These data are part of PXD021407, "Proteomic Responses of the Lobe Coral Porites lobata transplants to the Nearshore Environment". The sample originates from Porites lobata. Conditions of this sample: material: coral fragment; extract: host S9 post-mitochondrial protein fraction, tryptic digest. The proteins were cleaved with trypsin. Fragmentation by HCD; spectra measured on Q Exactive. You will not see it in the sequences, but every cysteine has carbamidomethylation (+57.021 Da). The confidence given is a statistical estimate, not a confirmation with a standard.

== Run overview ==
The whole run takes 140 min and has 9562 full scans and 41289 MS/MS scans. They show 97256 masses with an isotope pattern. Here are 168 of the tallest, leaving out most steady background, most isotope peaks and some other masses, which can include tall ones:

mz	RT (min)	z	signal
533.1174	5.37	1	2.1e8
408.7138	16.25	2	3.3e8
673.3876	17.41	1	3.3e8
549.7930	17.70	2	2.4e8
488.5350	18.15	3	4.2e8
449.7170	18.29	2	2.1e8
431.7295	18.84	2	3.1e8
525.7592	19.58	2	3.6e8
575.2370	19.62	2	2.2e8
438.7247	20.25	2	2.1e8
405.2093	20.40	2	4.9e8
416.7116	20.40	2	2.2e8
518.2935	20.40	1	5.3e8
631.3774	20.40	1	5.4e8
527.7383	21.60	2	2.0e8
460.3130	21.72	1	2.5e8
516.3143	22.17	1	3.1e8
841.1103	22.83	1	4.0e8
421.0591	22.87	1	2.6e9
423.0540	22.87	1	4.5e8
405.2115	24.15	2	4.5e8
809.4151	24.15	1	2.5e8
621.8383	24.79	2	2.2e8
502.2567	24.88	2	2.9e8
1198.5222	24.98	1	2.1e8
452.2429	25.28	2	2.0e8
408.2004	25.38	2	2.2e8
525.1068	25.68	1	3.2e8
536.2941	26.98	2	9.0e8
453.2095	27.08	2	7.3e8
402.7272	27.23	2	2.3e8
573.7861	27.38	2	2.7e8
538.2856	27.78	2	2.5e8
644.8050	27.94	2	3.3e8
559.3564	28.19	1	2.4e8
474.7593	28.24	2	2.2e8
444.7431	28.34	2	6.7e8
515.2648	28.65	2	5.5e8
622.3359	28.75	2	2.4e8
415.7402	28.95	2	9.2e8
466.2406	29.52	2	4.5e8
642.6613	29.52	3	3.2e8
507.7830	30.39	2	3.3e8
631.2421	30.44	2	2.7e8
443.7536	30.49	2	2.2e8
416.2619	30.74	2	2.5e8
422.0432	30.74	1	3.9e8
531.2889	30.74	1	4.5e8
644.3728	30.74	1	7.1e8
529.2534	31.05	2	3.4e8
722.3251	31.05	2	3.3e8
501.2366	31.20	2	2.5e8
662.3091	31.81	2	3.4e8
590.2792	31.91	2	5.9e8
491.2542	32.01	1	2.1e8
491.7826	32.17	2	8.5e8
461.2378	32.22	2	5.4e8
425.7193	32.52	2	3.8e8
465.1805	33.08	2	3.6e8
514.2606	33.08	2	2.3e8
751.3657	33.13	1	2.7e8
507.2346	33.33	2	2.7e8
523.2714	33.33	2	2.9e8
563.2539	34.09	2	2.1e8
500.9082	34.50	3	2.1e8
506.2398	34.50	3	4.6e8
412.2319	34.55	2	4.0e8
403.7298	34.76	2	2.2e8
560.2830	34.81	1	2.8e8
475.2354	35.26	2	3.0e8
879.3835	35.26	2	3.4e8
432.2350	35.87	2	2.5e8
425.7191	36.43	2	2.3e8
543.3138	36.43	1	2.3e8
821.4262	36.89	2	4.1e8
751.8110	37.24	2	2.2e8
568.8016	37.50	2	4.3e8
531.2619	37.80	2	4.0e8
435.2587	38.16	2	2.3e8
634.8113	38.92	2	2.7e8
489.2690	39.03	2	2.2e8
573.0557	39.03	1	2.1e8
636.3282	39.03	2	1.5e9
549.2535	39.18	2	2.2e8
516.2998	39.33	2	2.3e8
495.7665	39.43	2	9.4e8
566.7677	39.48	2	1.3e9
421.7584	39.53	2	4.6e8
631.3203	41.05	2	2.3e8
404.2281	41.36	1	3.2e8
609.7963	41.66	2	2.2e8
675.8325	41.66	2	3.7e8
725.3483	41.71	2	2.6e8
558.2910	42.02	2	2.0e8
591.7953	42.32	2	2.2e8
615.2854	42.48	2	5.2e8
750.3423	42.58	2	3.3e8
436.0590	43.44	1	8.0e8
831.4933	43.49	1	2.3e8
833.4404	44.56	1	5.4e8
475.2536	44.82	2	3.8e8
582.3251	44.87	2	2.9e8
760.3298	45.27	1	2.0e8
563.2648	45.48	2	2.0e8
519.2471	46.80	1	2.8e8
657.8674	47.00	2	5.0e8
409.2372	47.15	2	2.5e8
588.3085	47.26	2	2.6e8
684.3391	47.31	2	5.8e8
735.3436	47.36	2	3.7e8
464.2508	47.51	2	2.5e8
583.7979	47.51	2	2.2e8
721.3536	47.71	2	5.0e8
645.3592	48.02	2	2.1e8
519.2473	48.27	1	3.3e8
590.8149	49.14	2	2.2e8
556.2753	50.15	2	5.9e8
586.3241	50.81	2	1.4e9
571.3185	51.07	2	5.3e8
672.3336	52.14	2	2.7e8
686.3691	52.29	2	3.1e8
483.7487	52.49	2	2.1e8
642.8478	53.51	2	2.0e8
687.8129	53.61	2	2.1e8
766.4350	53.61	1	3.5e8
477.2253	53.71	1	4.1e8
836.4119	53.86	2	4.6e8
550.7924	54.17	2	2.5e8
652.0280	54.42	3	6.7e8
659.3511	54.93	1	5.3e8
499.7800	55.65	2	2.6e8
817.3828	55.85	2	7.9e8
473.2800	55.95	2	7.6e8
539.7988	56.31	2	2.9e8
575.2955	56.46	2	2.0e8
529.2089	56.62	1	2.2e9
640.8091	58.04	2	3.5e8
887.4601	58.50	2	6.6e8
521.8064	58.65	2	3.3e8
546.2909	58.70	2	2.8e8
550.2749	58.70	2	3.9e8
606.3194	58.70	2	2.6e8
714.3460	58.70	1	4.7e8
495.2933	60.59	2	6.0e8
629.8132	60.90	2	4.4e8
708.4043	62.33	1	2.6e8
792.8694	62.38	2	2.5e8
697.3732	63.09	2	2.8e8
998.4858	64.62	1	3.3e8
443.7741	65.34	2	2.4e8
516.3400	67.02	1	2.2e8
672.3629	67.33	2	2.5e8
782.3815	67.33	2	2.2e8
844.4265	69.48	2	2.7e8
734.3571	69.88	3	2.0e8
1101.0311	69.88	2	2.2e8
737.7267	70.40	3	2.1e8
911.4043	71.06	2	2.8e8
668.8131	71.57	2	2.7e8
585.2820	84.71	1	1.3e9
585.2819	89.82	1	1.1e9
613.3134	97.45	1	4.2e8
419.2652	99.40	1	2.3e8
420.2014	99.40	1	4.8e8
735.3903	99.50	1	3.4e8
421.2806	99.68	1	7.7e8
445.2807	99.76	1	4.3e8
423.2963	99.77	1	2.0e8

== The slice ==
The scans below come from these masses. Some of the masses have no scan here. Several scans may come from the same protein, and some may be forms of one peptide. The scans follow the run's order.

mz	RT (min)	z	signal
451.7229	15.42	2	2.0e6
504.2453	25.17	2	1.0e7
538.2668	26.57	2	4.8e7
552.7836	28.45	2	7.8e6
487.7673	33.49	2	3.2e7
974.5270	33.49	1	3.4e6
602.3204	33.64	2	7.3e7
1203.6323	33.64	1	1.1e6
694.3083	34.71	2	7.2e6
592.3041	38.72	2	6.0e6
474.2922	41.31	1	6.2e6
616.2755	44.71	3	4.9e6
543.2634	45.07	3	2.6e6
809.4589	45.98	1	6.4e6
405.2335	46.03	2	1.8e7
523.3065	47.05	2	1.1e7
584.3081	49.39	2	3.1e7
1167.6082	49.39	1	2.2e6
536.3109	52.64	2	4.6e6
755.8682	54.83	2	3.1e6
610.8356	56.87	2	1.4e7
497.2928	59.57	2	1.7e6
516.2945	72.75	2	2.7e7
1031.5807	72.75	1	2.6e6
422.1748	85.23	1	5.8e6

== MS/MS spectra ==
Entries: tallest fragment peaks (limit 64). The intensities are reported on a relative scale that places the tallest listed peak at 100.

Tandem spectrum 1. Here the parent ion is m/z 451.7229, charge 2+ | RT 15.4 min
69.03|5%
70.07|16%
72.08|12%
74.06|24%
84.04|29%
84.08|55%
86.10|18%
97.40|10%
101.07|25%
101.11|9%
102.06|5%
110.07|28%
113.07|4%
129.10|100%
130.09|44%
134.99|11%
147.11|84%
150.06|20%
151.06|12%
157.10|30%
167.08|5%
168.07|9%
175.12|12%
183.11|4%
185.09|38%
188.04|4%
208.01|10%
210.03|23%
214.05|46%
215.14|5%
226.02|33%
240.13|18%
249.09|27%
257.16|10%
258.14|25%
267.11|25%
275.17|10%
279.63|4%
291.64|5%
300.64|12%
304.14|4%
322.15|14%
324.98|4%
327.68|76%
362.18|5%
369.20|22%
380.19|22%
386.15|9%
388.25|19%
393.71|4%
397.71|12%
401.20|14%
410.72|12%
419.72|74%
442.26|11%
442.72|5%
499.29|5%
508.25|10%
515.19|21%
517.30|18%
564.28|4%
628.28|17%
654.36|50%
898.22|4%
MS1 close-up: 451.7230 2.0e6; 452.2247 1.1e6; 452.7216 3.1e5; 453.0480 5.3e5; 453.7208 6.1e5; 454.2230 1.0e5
Peptide: TM(ox)HEIQK, 99%
From: L-lactate dehydrogenase (PLOB_00032864, A0ABN8NYQ7)
Peaks accounted for:
mz,ion
147.11,y1
275.17,y2
388.25,y3
517.30,y4
654.36,y5
327.68,y5^2+
401.20,y6^2+
249.09,b2
386.15,b3
515.19,b4
628.28,b5
129.10,y1-H2O
130.09,y1-NH3
257.16,y2-H2O
258.14,y2-NH3
499.29,y4-H2O
369.20,y6-CH4SO^2+
185.09,b2-CH4SO
322.15,b3-CH4SO
564.28,b5-CH4SO
74.06,a1
419.72,parent-CH4SO^2+
442.72,parent-H2O^2+
362.18,HEI-H2O internal
380.19,HEI internal
508.25,HEIQ internal
84.04,immonium E-H2O
84.08,immonium K-NH3
86.10,immonium L/I
101.07,immonium Q
101.11,immonium K
102.06,immonium E
110.07,immonium H

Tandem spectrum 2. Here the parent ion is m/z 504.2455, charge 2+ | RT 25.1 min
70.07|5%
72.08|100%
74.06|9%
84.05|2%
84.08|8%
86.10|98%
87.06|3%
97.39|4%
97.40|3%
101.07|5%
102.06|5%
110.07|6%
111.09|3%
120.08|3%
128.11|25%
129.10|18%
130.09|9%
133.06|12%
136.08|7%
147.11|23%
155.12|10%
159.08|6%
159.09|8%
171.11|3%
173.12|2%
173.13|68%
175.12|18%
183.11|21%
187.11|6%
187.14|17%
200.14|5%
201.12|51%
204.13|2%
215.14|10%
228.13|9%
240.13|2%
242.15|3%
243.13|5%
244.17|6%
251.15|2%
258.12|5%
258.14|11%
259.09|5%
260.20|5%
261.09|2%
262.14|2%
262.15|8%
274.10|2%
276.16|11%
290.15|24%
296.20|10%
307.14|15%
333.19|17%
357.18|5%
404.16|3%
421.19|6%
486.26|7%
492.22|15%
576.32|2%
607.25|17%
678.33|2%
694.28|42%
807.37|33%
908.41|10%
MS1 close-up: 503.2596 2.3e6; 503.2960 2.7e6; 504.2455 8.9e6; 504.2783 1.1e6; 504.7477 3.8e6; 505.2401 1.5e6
Peptide: VTLSDANCK, 99%
From: ZP domain-containing protein (PLOB_00014562, A0ABN8R9V0)
Peaks accounted for:
mz,ion
147.11,y1
307.14,y2
421.19,y3
492.22,y4
607.25,y5
694.28,y6
807.37,y7
908.41,y8
201.12,b2
129.10,y1-H2O
130.09,y1-NH3
404.16,y3-NH3
183.11,b2-H2O
296.20,b3-H2O
173.13,a2
187.14,TL-CO internal
215.14,TL internal
274.10,SDA internal
72.08,immonium V
74.06,immonium T
84.08,immonium K-NH3
86.10,immonium L/I
87.06,immonium N

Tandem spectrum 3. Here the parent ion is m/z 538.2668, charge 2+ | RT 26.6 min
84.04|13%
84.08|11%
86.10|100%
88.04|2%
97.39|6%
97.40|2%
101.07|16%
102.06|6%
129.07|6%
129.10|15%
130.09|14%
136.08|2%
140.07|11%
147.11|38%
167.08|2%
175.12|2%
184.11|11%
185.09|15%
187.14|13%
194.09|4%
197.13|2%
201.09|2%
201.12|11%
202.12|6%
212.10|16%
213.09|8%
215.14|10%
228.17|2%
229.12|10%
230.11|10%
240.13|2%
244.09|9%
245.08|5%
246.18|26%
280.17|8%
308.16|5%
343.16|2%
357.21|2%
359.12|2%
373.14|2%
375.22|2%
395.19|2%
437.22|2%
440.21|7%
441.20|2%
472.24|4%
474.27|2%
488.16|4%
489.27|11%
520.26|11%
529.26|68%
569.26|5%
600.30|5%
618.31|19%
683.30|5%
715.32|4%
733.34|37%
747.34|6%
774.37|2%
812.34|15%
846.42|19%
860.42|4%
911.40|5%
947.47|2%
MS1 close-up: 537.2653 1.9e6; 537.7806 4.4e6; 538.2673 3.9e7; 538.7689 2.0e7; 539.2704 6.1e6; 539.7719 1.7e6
Peptide: QTLDENEVK, 99%
From: L-lactate dehydrogenase (PLOB_00032864, A0ABN8NYQ7)
Peaks accounted for:
mz,ion
147.11,y1
246.18,y2
375.22,y3
489.27,y4
618.31,y5
733.34,y6
846.42,y7
947.47,y8
230.11,b2
129.10,y1-H2O
130.09,y1-NH3
228.17,y2-H2O
357.21,y3-H2O
472.24,y4-NH3
600.30,y5-H2O
715.32,y6-H2O
212.10,b2-H2O
213.09,b2-NH3
440.21,b4-H2O
441.20,b4-NH3
569.26,b5-H2O
683.30,b6-H2O
812.34,b7-H2O
911.40,b8-H2O
101.07,a1
202.12,a2
529.26,parent-H2O^2+
187.14,TL-CO internal
197.13,TL-H2O internal
201.12,LD-CO internal
215.14,TL internal
229.12,LD internal
244.09,EN internal
245.08,DE internal
343.16,NEV internal
359.12,DEN internal
373.14,ENE internal
488.16,DENE internal
84.04,immonium E-H2O
84.08,immonium K-NH3
86.10,immonium L/I
88.04,immonium D
102.06,immonium E

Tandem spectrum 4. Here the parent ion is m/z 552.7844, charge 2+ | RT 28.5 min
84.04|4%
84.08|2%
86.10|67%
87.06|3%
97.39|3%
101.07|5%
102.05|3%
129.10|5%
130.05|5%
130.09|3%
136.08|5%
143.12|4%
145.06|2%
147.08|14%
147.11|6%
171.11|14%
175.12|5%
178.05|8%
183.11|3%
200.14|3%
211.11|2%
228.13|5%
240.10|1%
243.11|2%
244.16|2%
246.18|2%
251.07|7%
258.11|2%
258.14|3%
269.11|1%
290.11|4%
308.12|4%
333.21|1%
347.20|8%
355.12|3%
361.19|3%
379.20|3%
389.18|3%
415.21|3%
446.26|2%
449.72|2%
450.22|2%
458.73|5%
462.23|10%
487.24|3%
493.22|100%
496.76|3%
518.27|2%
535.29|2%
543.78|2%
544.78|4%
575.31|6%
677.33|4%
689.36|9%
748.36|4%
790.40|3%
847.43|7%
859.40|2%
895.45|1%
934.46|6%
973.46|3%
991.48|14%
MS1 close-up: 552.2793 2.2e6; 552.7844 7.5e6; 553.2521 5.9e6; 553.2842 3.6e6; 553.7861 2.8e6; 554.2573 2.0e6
Peptide: IGSGTNLDTAR, 99%
From: L-lactate dehydrogenase (PLOB_00032864, A0ABN8NYQ7)
Peaks accounted for:
mz,ion
175.12,y1
347.20,y3
462.23,y4
575.31,y5
689.36,y6
790.40,y7
847.43,y8
934.46,y9
991.48,y10
171.11,b2
258.14,b3
415.21,y8-H2O^2+
458.73,y9-H2O^2+
973.46,y10-H2O
487.24,y10-H2O^2+
143.12,a2
543.78,parent-H2O^2+
145.06,GS internal
200.14,NL-CO internal
228.13,NL internal
86.10,immonium L/I
87.06,immonium N

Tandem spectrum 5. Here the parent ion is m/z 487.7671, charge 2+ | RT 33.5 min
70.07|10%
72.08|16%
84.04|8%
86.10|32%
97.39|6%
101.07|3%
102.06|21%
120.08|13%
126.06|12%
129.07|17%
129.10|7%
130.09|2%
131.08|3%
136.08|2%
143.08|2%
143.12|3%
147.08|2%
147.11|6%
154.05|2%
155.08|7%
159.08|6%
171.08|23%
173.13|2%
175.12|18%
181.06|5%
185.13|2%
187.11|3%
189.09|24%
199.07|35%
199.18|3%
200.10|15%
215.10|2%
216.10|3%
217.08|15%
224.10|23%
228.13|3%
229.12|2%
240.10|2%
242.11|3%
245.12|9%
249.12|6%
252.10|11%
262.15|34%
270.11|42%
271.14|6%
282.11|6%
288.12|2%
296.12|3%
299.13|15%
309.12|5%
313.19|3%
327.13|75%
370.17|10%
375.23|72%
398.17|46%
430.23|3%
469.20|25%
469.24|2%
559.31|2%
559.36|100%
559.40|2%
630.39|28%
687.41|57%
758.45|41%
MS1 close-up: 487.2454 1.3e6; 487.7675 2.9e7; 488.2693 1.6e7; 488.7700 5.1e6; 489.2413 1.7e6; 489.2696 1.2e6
Peptide: ESAGAAIISR, 99%
From: ZP domain-containing protein (PLOB_00014562, A0ABN8R9V0)
Peaks accounted for:
mz,ion
175.12,y1
262.15,y2
375.23,y3
559.36,y5
630.39,y6
687.41,y7
758.45,y8
217.08,b2
288.12,b3
245.12,y2-NH3
199.07,b2-H2O
270.11,b3-H2O
327.13,b4-H2O
398.17,b5-H2O
469.20,b6-H2O
102.06,a1
189.09,a2
101.07,AG-CO internal
129.07,AG internal
131.08,SA-CO internal
143.08,AA internal
159.08,SA internal
185.13,AI internal
200.10,AGA internal
216.10,SAG internal
271.14,AGAA internal
313.19,GAAI internal
84.04,immonium E-H2O
86.10,immonium L/I

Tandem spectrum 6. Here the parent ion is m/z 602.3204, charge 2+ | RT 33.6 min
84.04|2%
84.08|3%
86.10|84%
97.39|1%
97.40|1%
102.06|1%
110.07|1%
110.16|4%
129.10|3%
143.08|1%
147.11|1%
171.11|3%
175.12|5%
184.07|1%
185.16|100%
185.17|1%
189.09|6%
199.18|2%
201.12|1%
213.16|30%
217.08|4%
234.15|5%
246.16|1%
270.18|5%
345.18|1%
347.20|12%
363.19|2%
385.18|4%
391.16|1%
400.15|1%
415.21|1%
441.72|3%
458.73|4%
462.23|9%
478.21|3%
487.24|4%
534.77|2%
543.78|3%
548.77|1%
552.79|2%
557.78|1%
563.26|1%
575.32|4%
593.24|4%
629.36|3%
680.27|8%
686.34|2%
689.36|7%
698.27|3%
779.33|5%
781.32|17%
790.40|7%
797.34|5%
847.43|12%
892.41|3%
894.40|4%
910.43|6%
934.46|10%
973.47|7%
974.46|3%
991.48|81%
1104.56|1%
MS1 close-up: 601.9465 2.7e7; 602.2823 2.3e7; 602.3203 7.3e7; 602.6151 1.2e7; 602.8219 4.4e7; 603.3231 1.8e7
Relative to scan 4, the neutral mass is about 99.07 Da heavier. Recurring here: that scan's y3, y4, y5, y6, y7, y8, y9 and y10. Shifted by that mass: that scan's b2 to 270.18 (b3 here).
Peptide: VIGSGTNLDTAR, 99%
From: L-lactate dehydrogenase (PLOB_00032864, A0ABN8NYQ7)
Peaks accounted for:
mz,ion
175.12,y1
246.16,y2
347.20,y3
462.23,y4
575.32,y5
689.36,y6
790.40,y7
847.43,y8
934.46,y9
991.48,y10
1104.56,y11
552.79,y11^2+
213.16,b2
270.18,b3
415.21,y8-H2O^2+
458.73,y9-H2O^2+
973.47,y10-H2O
974.46,y10-NH3
487.24,y10-H2O^2+
543.78,y11-H2O^2+
185.16,a2
171.11,IG internal
86.10,immonium L/I
Likely also present: SEDQHTVLITSDDESK [z=3] - y1 147.11, b2 217.08, y2 234.15, y3 363.19, y4 478.21, y5 593.24, y6 680.27, b6 698.27, y7 781.32, b7 797.34, y8 894.40, b8 910.43

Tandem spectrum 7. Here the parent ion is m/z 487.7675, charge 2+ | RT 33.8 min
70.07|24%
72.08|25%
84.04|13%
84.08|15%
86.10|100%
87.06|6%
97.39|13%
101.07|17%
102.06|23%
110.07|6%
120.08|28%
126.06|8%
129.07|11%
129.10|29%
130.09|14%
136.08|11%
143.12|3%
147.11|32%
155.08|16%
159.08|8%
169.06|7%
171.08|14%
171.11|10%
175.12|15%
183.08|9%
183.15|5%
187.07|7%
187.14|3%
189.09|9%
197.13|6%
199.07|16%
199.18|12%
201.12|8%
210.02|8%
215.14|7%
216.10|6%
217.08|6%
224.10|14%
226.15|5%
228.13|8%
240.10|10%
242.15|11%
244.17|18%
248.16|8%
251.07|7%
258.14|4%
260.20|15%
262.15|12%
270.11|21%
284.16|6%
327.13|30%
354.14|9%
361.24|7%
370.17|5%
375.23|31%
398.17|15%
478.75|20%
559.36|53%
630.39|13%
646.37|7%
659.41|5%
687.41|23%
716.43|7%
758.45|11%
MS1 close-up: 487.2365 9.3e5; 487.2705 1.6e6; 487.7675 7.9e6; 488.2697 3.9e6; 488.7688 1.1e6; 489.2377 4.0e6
The same precursor as scan 5 and at about the same time. The peaks in common include scan 5's b2, y1, y2, y3, y5, y6, y7 and y8.
Peptide: ESAGAAIISR, 99%
From: ZP domain-containing protein (PLOB_00014562, A0ABN8R9V0)
Peaks accounted for:
mz,ion
175.12,y1
262.15,y2
375.23,y3
559.36,y5
630.39,y6
687.41,y7
758.45,y8
217.08,b2
199.07,b2-H2O
270.11,b3-H2O
327.13,b4-H2O
398.17,b5-H2O
102.06,a1
189.09,a2
101.07,AG-CO internal
129.07,AG internal
159.08,SA internal
201.12,IS internal
216.10,SAG internal
84.04,immonium E-H2O
86.10,immonium L/I

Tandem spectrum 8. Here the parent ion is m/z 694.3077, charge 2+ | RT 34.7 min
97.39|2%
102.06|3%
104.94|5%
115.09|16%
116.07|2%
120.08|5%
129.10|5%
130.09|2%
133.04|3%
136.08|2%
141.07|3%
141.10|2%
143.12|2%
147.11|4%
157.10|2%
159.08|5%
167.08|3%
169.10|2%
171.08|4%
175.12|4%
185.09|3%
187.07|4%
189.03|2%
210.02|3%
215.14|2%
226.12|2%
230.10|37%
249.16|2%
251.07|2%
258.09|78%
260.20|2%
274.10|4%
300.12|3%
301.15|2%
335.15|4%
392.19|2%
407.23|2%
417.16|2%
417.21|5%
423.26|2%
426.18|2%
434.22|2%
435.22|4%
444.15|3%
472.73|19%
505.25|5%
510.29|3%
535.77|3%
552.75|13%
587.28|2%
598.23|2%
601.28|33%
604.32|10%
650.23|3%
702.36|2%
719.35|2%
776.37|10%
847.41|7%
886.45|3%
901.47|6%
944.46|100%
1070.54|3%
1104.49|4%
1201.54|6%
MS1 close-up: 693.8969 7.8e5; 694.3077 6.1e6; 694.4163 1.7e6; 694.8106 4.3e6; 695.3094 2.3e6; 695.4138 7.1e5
Peptide: GEPCPAGDVAVCR, 99%
From: MRH domain-containing protein (PLOB_00011876, A0ABN8QWP9)
Peaks accounted for:
mz,ion
175.12,y1
335.15,y2
434.22,y3
505.25,y4
604.32,y5
719.35,y6
776.37,y7
847.41,y8
944.46,y9
472.73,y9^2+
1104.49,y10
552.75,y10^2+
1201.54,y11
601.28,y11^2+
187.07,b2
444.15,b4
159.08,a2
141.10,PA-CO internal
169.10,PA internal
226.12,PAG internal
230.10,PC-CO internal
258.09,PC internal
426.18,PCPA internal
598.23,PCPAGD internal
102.06,immonium E
133.04,immonium C(cam)

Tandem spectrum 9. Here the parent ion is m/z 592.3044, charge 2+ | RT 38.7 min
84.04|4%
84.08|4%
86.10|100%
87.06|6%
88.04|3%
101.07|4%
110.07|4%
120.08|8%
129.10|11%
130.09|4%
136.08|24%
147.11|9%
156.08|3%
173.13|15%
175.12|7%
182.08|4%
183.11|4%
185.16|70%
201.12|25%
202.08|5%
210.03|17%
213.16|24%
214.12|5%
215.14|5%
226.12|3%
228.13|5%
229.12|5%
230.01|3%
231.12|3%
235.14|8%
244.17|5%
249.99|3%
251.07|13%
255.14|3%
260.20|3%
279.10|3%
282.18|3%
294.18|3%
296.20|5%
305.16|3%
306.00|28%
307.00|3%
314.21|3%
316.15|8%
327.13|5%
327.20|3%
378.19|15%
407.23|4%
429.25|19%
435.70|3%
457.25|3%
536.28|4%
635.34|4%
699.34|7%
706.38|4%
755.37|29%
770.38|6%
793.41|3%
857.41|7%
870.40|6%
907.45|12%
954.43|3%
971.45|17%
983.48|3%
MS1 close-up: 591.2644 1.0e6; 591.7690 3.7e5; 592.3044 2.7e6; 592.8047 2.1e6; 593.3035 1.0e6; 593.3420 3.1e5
Peptide: VINSAYEM(ox)IK, 99%
From: L-lactate dehydrogenase (PLOB_00032864, A0ABN8NYQ7)
Peaks accounted for:
mz,ion
147.11,y1
260.20,y2
407.23,y3
536.28,y4
699.34,y5
770.38,y6
857.41,y7
971.45,y8
213.16,b2
327.20,b3
129.10,y1-H2O
130.09,y1-NH3
635.34,y5-CH4SO
706.38,y6-CH4SO
793.41,y7-CH4SO
907.45,y8-CH4SO
954.43,y8-NH3
185.16,a2
202.08,NS internal
228.13,IN internal
84.04,immonium E-H2O
84.08,immonium K-NH3
86.10,immonium L/I
87.06,immonium N
136.08,immonium Y

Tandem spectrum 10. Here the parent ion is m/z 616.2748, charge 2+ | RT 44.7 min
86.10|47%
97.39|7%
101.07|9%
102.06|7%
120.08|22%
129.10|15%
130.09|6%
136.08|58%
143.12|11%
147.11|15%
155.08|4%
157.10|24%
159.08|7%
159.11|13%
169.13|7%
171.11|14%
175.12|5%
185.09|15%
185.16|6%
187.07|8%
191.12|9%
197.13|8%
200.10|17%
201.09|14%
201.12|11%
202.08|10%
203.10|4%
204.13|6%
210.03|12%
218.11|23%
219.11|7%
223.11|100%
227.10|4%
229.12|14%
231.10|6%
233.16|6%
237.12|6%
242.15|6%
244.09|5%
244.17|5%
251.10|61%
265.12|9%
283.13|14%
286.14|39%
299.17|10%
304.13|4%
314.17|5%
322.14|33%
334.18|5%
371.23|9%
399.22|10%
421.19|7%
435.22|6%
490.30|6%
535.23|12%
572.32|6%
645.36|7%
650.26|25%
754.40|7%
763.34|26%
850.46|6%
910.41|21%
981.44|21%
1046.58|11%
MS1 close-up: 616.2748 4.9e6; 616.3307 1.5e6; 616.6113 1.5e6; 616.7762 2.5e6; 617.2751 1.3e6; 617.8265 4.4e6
Peptide: SYAFIDNGCGK, 99%
From: ZP domain-containing protein (PLOB_00014562, A0ABN8R9V0)
Peaks accounted for:
mz,ion
147.11,y1
204.13,y2
421.19,y4
535.23,y5
650.26,y6
763.34,y7
910.41,y8
981.44,y9
251.10,b2
322.14,b3
129.10,y1-H2O
130.09,y1-NH3
304.13,b3-H2O
223.11,a2
191.12,AF-CO internal
201.12,ID-CO internal
219.11,AF internal
229.12,ID internal
86.10,immonium L/I
120.08,immonium F
136.08,immonium Y

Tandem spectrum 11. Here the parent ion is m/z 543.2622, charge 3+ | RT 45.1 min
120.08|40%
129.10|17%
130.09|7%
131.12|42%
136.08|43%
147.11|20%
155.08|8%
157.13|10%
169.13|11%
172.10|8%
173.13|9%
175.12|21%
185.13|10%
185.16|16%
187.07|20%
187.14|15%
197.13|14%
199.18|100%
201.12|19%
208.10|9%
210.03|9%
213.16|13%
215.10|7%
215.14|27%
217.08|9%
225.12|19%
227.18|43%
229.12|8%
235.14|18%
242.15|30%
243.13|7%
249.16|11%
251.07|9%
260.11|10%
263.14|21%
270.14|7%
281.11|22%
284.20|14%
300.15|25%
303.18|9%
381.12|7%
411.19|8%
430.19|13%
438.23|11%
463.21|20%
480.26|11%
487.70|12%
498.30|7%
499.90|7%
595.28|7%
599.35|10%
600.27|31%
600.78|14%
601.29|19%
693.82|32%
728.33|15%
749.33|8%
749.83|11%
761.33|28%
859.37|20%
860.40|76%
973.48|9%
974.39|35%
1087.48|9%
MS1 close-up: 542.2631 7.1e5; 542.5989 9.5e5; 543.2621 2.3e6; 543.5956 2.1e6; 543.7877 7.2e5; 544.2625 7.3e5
Peptide: LQGELLDMQHCQR, 99%
From: L-lactate dehydrogenase (PLOB_00032864, A0ABN8NYQ7)
Peaks accounted for:
mz,ion
175.12,y1
303.18,y2
463.21,y3
600.27,y4
728.33,y5
859.37,y6
430.19,y6^2+
974.39,y7
487.70,y7^2+
1087.48,y8
600.78,y9^2+
693.82,y11^2+
242.15,b2
749.33,y12-NH3^2+
225.12,b2-NH3
411.19,b4-NH3
300.15,GEL internal
749.83,y12-NH3^2+ isotope

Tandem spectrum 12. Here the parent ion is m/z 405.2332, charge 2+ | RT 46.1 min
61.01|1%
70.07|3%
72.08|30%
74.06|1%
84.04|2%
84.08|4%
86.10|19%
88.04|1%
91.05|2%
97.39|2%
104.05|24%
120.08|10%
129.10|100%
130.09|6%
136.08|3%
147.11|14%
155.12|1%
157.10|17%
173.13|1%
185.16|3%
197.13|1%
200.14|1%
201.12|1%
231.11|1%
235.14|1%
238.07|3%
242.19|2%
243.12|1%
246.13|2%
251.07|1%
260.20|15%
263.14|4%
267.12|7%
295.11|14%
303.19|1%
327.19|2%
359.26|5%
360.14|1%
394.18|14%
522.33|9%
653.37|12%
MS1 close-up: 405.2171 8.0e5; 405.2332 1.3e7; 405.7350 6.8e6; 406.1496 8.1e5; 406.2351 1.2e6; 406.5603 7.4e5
Peptide: GVMYVIK, 90%
From: L-lactate dehydrogenase (PLOB_00032864, A0ABN8NYQ7)
Peaks accounted for:
mz,ion
147.11,y1
260.20,y2
359.26,y3
522.33,y4
653.37,y5
327.19,y5^2+
157.10,b2
130.09,y1-NH3
242.19,y2-H2O
129.10,a2
235.14,YV-CO internal
263.14,YV internal
267.12,MY-CO internal
295.11,MY internal
394.18,VMY internal
72.08,immonium V
84.08,immonium K-NH3
86.10,immonium L/I
104.05,immonium M
136.08,immonium Y

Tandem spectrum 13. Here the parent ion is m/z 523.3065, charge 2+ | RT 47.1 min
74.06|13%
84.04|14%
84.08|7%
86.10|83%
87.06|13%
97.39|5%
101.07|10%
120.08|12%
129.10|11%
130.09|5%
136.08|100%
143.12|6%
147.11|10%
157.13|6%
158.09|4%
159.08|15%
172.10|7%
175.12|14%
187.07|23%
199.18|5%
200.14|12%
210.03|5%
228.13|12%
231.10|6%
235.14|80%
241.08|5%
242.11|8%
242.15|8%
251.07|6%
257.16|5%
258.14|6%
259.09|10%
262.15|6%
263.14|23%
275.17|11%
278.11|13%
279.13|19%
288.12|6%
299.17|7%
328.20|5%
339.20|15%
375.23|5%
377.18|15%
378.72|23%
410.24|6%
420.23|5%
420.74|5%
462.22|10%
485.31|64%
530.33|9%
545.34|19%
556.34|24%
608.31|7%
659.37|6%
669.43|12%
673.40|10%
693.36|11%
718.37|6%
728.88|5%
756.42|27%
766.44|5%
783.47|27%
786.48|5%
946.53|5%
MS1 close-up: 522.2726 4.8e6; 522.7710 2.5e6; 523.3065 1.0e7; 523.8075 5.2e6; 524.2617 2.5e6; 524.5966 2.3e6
Peptide: VYNLAPLQK, 99%
From: MRH domain-containing protein (PLOB_00011876, A0ABN8QWP9)
Peaks accounted for:
mz,ion
147.11,y1
275.17,y2
485.31,y4
556.34,y5
669.43,y6
783.47,y7
946.53,y8
263.14,b2
377.18,b3
129.10,y1-H2O
130.09,y1-NH3
257.16,y2-H2O
258.14,y2-NH3
766.44,y7-NH3
235.14,a2
200.14,NL-CO internal
228.13,NL internal
242.15,LQ internal
278.11,YN internal
299.17,NLA internal
339.20,PLQ internal
410.24,APLQ internal
84.04,immonium Q-NH3
84.08,immonium K-NH3
86.10,immonium L/I
87.06,immonium N
101.07,immonium Q
136.08,immonium Y

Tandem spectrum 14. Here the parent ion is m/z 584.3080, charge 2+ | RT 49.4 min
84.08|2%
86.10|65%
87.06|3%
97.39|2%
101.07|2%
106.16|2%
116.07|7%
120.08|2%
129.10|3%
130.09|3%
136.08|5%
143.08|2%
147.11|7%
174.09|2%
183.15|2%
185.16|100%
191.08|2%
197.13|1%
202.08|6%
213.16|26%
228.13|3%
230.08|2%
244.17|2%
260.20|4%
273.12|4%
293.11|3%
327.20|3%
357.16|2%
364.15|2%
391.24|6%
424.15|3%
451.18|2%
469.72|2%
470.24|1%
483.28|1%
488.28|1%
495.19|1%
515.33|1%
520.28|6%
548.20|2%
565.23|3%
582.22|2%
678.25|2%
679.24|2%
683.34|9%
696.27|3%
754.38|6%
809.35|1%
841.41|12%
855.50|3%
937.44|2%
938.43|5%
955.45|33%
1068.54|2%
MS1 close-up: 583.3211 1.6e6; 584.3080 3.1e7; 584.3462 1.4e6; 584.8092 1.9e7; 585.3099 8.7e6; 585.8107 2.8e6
Against scan 9, this peptide measures about 15.99 Da lighter. Recurring here: scan 9's b2, b3, y1 and y2. Shifted by that mass: scan 9's y3 to 391.24, y4 to 520.28, y5 to 683.34, y6 to 754.38, y7 to 841.41.
Peptide: VINSAYEMIK, 99%
From: L-lactate dehydrogenase (PLOB_00032864, A0ABN8NYQ7)
Peaks accounted for:
mz,ion
147.11,y1
260.20,y2
391.24,y3
520.28,y4
683.34,y5
754.38,y6
841.41,y7
955.45,y8
1068.54,y9
213.16,b2
327.20,b3
129.10,y1-H2O
130.09,y1-NH3
937.44,y8-H2O
938.43,y8-NH3
469.72,y8-NH3^2+
185.16,a2
174.09,NS-CO internal
202.08,NS internal
228.13,IN internal
273.12,NSA internal
293.11,YE internal
364.15,AYE internal
424.15,YEM internal
451.18,SAYE internal
495.19,AYEM internal
84.08,immonium K-NH3
86.10,immonium L/I
87.06,immonium N
136.08,immonium Y

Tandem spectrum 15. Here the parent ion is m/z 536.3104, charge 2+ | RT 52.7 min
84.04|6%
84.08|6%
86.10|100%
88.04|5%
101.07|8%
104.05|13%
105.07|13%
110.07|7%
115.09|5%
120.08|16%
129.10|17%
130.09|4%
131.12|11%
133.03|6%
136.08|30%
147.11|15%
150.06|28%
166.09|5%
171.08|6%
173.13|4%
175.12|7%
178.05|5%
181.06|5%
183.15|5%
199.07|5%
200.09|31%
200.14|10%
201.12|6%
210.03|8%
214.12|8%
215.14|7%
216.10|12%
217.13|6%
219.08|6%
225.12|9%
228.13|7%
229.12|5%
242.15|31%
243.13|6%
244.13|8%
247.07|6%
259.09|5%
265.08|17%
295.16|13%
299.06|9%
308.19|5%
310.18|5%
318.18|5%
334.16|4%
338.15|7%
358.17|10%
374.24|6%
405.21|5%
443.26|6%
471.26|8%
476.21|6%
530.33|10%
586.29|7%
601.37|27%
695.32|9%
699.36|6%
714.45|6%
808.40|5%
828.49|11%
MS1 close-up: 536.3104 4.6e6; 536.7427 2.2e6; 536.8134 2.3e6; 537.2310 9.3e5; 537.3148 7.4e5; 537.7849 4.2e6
Peptide: SGVNIAGVNLK, 99%
From: L-lactate dehydrogenase (PLOB_00032864, A0ABN8NYQ7)
Peaks accounted for:
mz,ion
147.11,y1
374.24,y3
530.33,y5
601.37,y6
714.45,y7
828.49,y8
244.13,b3
358.17,b4
471.26,b5
129.10,y1-H2O
130.09,y1-NH3
443.26,a5
228.13,AGV internal
242.15,IAG internal
84.08,immonium K-NH3
86.10,immonium L/I

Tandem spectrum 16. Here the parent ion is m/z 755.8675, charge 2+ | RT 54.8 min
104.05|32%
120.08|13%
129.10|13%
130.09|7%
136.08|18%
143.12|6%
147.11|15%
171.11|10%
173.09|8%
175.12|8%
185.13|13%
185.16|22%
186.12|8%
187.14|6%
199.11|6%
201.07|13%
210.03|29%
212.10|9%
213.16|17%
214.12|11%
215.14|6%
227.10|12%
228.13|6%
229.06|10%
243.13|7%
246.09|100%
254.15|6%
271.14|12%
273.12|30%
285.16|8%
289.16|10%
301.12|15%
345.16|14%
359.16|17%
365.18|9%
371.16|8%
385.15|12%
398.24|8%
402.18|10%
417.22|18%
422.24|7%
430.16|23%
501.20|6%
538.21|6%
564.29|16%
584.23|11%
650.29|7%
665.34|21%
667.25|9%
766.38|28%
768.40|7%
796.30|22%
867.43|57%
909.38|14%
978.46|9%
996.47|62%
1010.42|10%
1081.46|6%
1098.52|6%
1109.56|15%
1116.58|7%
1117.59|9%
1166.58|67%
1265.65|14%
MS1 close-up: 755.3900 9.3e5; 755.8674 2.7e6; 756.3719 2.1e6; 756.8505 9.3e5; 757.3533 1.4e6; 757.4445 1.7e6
Peptide: MNVGLETTTFGAGGR, 99%
From: Dirigent protein (PLOB_00044376, A0ABN8PLI7)
Peaks accounted for:
mz,ion
175.12,y1
289.16,y3
417.22,y5
564.29,y6
665.34,y7
766.38,y8
867.43,y9
996.47,y10
1109.56,y11
1166.58,y12
1265.65,y13
246.09,b2
345.16,b3
402.18,b4
978.46,y10-H2O
229.06,b2-NH3
385.15,b4-NH3
143.12,GL-CO internal
171.11,GL internal
186.12,NV-CO internal
214.12,NV internal
215.14,LE-CO internal
243.13,LE internal
271.14,NVG internal
104.05,immonium M
120.08,immonium F

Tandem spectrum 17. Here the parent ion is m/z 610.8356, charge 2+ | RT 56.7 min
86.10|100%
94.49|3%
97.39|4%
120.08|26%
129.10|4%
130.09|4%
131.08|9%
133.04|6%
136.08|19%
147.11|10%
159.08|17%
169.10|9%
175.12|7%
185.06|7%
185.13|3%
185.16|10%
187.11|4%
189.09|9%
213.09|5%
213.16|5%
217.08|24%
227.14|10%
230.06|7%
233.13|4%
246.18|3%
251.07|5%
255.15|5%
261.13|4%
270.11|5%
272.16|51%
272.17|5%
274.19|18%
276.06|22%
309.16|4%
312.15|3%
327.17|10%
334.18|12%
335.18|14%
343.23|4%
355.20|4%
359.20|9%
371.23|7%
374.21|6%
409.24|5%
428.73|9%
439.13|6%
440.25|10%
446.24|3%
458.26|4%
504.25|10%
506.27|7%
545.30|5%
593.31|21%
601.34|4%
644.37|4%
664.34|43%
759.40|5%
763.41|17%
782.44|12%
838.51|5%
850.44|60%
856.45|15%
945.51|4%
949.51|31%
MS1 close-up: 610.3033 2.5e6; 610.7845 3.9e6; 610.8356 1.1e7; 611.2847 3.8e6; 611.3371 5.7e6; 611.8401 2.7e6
Peptide: SAIVSVASFSPR, 99%
From: ZP domain-containing protein (PLOB_00014562, A0ABN8R9V0)
Peaks accounted for:
mz,ion
175.12,y1
272.17,y2
359.20,y3
506.27,y4
593.31,y5
664.34,y6
763.41,y7
850.44,y8
159.08,b2
272.16,b3
371.23,b4
458.26,b5
255.15,y2-NH3
440.25,b5-H2O
131.08,a2
343.23,a4
169.10,VS-H2O internal
185.13,AI internal
185.16,IV-CO internal
187.11,VS internal
213.16,IV internal
86.10,immonium L/I
120.08,immonium F

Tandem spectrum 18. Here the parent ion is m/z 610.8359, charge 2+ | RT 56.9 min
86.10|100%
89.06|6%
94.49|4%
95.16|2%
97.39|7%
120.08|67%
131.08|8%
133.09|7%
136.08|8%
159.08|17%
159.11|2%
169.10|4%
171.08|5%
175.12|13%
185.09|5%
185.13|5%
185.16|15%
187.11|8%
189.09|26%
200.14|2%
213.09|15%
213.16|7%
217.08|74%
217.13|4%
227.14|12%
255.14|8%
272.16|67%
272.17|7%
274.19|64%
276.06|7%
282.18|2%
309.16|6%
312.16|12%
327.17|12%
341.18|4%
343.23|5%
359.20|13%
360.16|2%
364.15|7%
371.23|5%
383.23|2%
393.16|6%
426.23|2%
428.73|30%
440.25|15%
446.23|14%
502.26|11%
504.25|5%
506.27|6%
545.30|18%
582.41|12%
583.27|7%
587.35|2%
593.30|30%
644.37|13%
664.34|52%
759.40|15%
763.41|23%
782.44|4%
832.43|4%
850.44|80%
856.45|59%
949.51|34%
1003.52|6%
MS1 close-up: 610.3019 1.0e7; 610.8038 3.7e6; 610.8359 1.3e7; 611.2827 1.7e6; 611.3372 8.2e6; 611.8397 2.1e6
Same precursor as scan 17 and at about the same time. The peaks in common include that scan's y1, y2, y3, y4, y5, y6, y7 and y8.
Peptide: SAIVSVASFSPR, 99%
From: ZP domain-containing protein (PLOB_00014562, A0ABN8R9V0)
Peaks accounted for:
mz,ion
175.12,y1
272.17,y2
359.20,y3
506.27,y4
593.30,y5
664.34,y6
763.41,y7
850.44,y8
159.08,b2
272.16,b3
371.23,b4
255.14,y2-NH3
832.43,y8-H2O
440.25,b5-H2O
131.08,a2
343.23,a4
159.11,VS-CO internal
169.10,VS-H2O internal
185.09,SP internal
185.13,AI internal
185.16,IV-CO internal
187.11,VS internal
213.16,IV internal
86.10,immonium L/I
120.08,immonium F

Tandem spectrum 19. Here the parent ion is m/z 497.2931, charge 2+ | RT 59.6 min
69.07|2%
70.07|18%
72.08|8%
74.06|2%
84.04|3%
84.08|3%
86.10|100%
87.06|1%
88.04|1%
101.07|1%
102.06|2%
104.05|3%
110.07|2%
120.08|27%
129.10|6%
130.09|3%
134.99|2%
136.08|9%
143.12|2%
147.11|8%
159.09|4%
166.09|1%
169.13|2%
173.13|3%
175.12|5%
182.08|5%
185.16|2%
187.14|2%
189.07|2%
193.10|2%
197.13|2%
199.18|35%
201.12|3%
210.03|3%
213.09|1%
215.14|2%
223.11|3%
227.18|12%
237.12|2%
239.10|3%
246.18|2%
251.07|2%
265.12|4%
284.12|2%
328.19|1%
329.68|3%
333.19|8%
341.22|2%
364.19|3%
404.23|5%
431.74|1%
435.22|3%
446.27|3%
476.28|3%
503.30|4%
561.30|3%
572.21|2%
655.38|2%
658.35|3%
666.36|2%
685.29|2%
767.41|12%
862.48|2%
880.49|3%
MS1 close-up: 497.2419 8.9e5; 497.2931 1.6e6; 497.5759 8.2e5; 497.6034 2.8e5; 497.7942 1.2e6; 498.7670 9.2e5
Peptide: ILTYVAWK, 99%
From: L-lactate dehydrogenase (PLOB_00032864, A0ABN8NYQ7)
Peaks accounted for:
mz,ion
147.11,y1
333.19,y2
404.23,y3
503.30,y4
666.36,y5
767.41,y6
880.49,y7
227.18,b2
129.10,y1-H2O
130.09,y1-NH3
862.48,y7-H2O
431.74,y7-H2O^2+
199.18,a2
187.14,LT-CO internal
197.13,LT-H2O internal
215.14,LT internal
237.12,TY-CO internal
265.12,TY internal
364.19,TYV internal
435.22,TYVA internal
72.08,immonium V
74.06,immonium T
84.08,immonium K-NH3
86.10,immonium L/I
136.08,immonium Y
159.09,immonium W

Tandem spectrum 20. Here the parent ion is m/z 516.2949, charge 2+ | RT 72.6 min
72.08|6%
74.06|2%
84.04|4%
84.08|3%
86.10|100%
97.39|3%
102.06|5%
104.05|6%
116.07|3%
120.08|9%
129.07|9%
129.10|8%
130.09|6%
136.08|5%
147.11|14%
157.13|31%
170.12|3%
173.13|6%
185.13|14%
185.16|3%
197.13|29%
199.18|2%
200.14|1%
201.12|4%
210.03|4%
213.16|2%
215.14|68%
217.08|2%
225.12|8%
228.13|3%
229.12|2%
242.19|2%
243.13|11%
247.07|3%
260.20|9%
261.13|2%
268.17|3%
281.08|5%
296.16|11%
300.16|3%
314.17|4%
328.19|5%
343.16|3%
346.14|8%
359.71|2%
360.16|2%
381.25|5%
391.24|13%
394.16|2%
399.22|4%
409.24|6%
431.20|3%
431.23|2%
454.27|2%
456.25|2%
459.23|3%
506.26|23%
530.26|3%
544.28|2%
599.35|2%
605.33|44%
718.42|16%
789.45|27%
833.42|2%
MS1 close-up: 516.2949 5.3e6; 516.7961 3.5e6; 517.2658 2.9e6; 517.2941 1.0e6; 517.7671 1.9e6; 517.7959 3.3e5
Peptide: EIALVDMLK, 99%
From: L-lactate dehydrogenase (PLOB_00032864, A0ABN8NYQ7)
Peaks accounted for:
mz,ion
147.11,y1
260.20,y2
391.24,y3
506.26,y4
605.33,y5
718.42,y6
359.71,y6^2+
789.45,y7
243.13,b2
314.17,b3
129.10,y1-H2O
130.09,y1-NH3
242.19,y2-H2O
225.12,b2-H2O
296.16,b3-H2O
409.24,b4-H2O
102.06,a1
215.14,a2
157.13,IA-CO internal
185.13,IA internal
185.16,LV-CO internal
213.16,LV internal
247.07,DM internal
328.19,LVD internal
346.14,VDM internal
360.16,DML internal
399.22,ALVD internal
459.23,LVDM internal
72.08,immonium V
84.04,immonium E-H2O
84.08,immonium K-NH3
86.10,immonium L/I
104.05,immonium M

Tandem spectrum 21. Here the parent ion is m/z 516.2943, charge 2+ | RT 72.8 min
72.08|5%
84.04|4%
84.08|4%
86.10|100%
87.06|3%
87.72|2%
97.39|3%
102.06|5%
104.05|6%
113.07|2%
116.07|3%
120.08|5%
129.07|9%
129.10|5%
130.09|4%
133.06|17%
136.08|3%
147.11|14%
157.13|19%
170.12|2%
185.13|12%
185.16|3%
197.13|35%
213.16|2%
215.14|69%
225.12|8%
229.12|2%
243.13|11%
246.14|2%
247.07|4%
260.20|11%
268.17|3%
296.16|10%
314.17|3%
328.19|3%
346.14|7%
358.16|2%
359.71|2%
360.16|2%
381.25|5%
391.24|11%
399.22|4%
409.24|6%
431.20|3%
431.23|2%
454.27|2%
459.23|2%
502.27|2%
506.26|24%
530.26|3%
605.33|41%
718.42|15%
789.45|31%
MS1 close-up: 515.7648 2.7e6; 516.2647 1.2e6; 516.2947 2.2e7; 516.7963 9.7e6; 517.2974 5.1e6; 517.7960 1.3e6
Same precursor as scan 20 and at about the same time. Shared peaks include that scan's y1, y2, y3, y4, y5, y6, y6^2+ and y7.
Peptide: EIALVDMLK, 99%
From: L-lactate dehydrogenase (PLOB_00032864, A0ABN8NYQ7)
Peaks accounted for:
mz,ion
147.11,y1
260.20,y2
391.24,y3
506.26,y4
605.33,y5
718.42,y6
359.71,y6^2+
789.45,y7
243.13,b2
314.17,b3
129.10,y1-H2O
130.09,y1-NH3
225.12,b2-H2O
296.16,b3-H2O
409.24,b4-H2O
102.06,a1
215.14,a2
157.13,IA-CO internal
185.13,IA internal
185.16,LV-CO internal
213.16,LV internal
247.07,DM internal
328.19,LVD internal
346.14,VDM internal
360.16,DML internal
399.22,ALVD internal
459.23,LVDM internal
72.08,immonium V
84.04,immonium E-H2O
84.08,immonium K-NH3
86.10,immonium L/I
104.05,immonium M

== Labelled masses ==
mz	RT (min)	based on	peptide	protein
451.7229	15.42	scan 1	TM(ox)HEIQK	L-lactate dehydrogenase (A0ABN8NYQ7)
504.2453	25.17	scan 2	VTLSDANCK	ZP domain-containing protein (A0ABN8R9V0)
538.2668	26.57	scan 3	QTLDENEVK	L-lactate dehydrogenase (A0ABN8NYQ7)
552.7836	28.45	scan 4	IGSGTNLDTAR	L-lactate dehydrogenase (A0ABN8NYQ7)
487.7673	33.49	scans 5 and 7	ESAGAAIISR	ZP domain-containing protein (A0ABN8R9V0)
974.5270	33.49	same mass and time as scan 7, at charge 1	ESAGAAIISR	ZP domain-containing protein (A0ABN8R9V0)
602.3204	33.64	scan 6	VIGSGTNLDTAR	L-lactate dehydrogenase (A0ABN8NYQ7)
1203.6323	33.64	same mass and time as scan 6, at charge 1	VIGSGTNLDTAR	L-lactate dehydrogenase (A0ABN8NYQ7)
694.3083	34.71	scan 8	GEPCPAGDVAVCR	MRH domain-containing protein (A0ABN8QWP9)
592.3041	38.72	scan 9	VINSAYEM(ox)IK	L-lactate dehydrogenase (A0ABN8NYQ7)
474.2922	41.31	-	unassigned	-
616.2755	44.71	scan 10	SYAFIDNGCGK	ZP domain-containing protein (A0ABN8R9V0)
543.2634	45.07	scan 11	LQGELLDMQHCQR	L-lactate dehydrogenase (A0ABN8NYQ7)
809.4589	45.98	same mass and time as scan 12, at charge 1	GVMYVIK	L-lactate dehydrogenase (A0ABN8NYQ7)
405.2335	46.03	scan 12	GVMYVIK	L-lactate dehydrogenase (A0ABN8NYQ7)
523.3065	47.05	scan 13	VYNLAPLQK	MRH domain-containing protein (A0ABN8QWP9)
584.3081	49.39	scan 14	VINSAYEMIK	L-lactate dehydrogenase (A0ABN8NYQ7)
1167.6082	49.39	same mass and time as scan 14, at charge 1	VINSAYEMIK	L-lactate dehydrogenase (A0ABN8NYQ7)
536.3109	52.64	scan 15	SGVNIAGVNLK	L-lactate dehydrogenase (A0ABN8NYQ7)
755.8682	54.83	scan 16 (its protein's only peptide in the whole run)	MNVGLETTTFGAGGR	Dirigent protein (A0ABN8PLI7) (rests on one peptide)
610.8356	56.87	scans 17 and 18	SAIVSVASFSPR	ZP domain-containing protein (A0ABN8R9V0)
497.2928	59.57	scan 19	ILTYVAWK	L-lactate dehydrogenase (A0ABN8NYQ7)
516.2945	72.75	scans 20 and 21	EIALVDMLK	L-lactate dehydrogenase (A0ABN8NYQ7)
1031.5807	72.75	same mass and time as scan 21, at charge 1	EIALVDMLK	L-lactate dehydrogenase (A0ABN8NYQ7)
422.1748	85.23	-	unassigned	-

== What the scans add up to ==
- Scans 1, 3, 4, 6, 9, 11, 12, 14, 15, 19, 20 and 21: 10 peptides of L-lactate dehydrogenase (PLOB_00032864, A0ABN8NYQ7). These scans cover residues 48-56, 59-71, 143-150, 159-170, 203-213, 235-244, 300-315 and 323-329 of its 333 residues.
- Scans 2, 5, 7, 10, 17 and 18: 4 peptides of ZP domain-containing protein (PLOB_00014562, A0ABN8R9V0). These scans cover residues 85-93, 137-146, 161-172 and 248-258 of its 407 residues.
- Scans 8 and 13: 2 peptides of MRH domain-containing protein (PLOB_00011876, A0ABN8QWP9). These scans cover residues 118-126 and 153-165 of its 387 residues.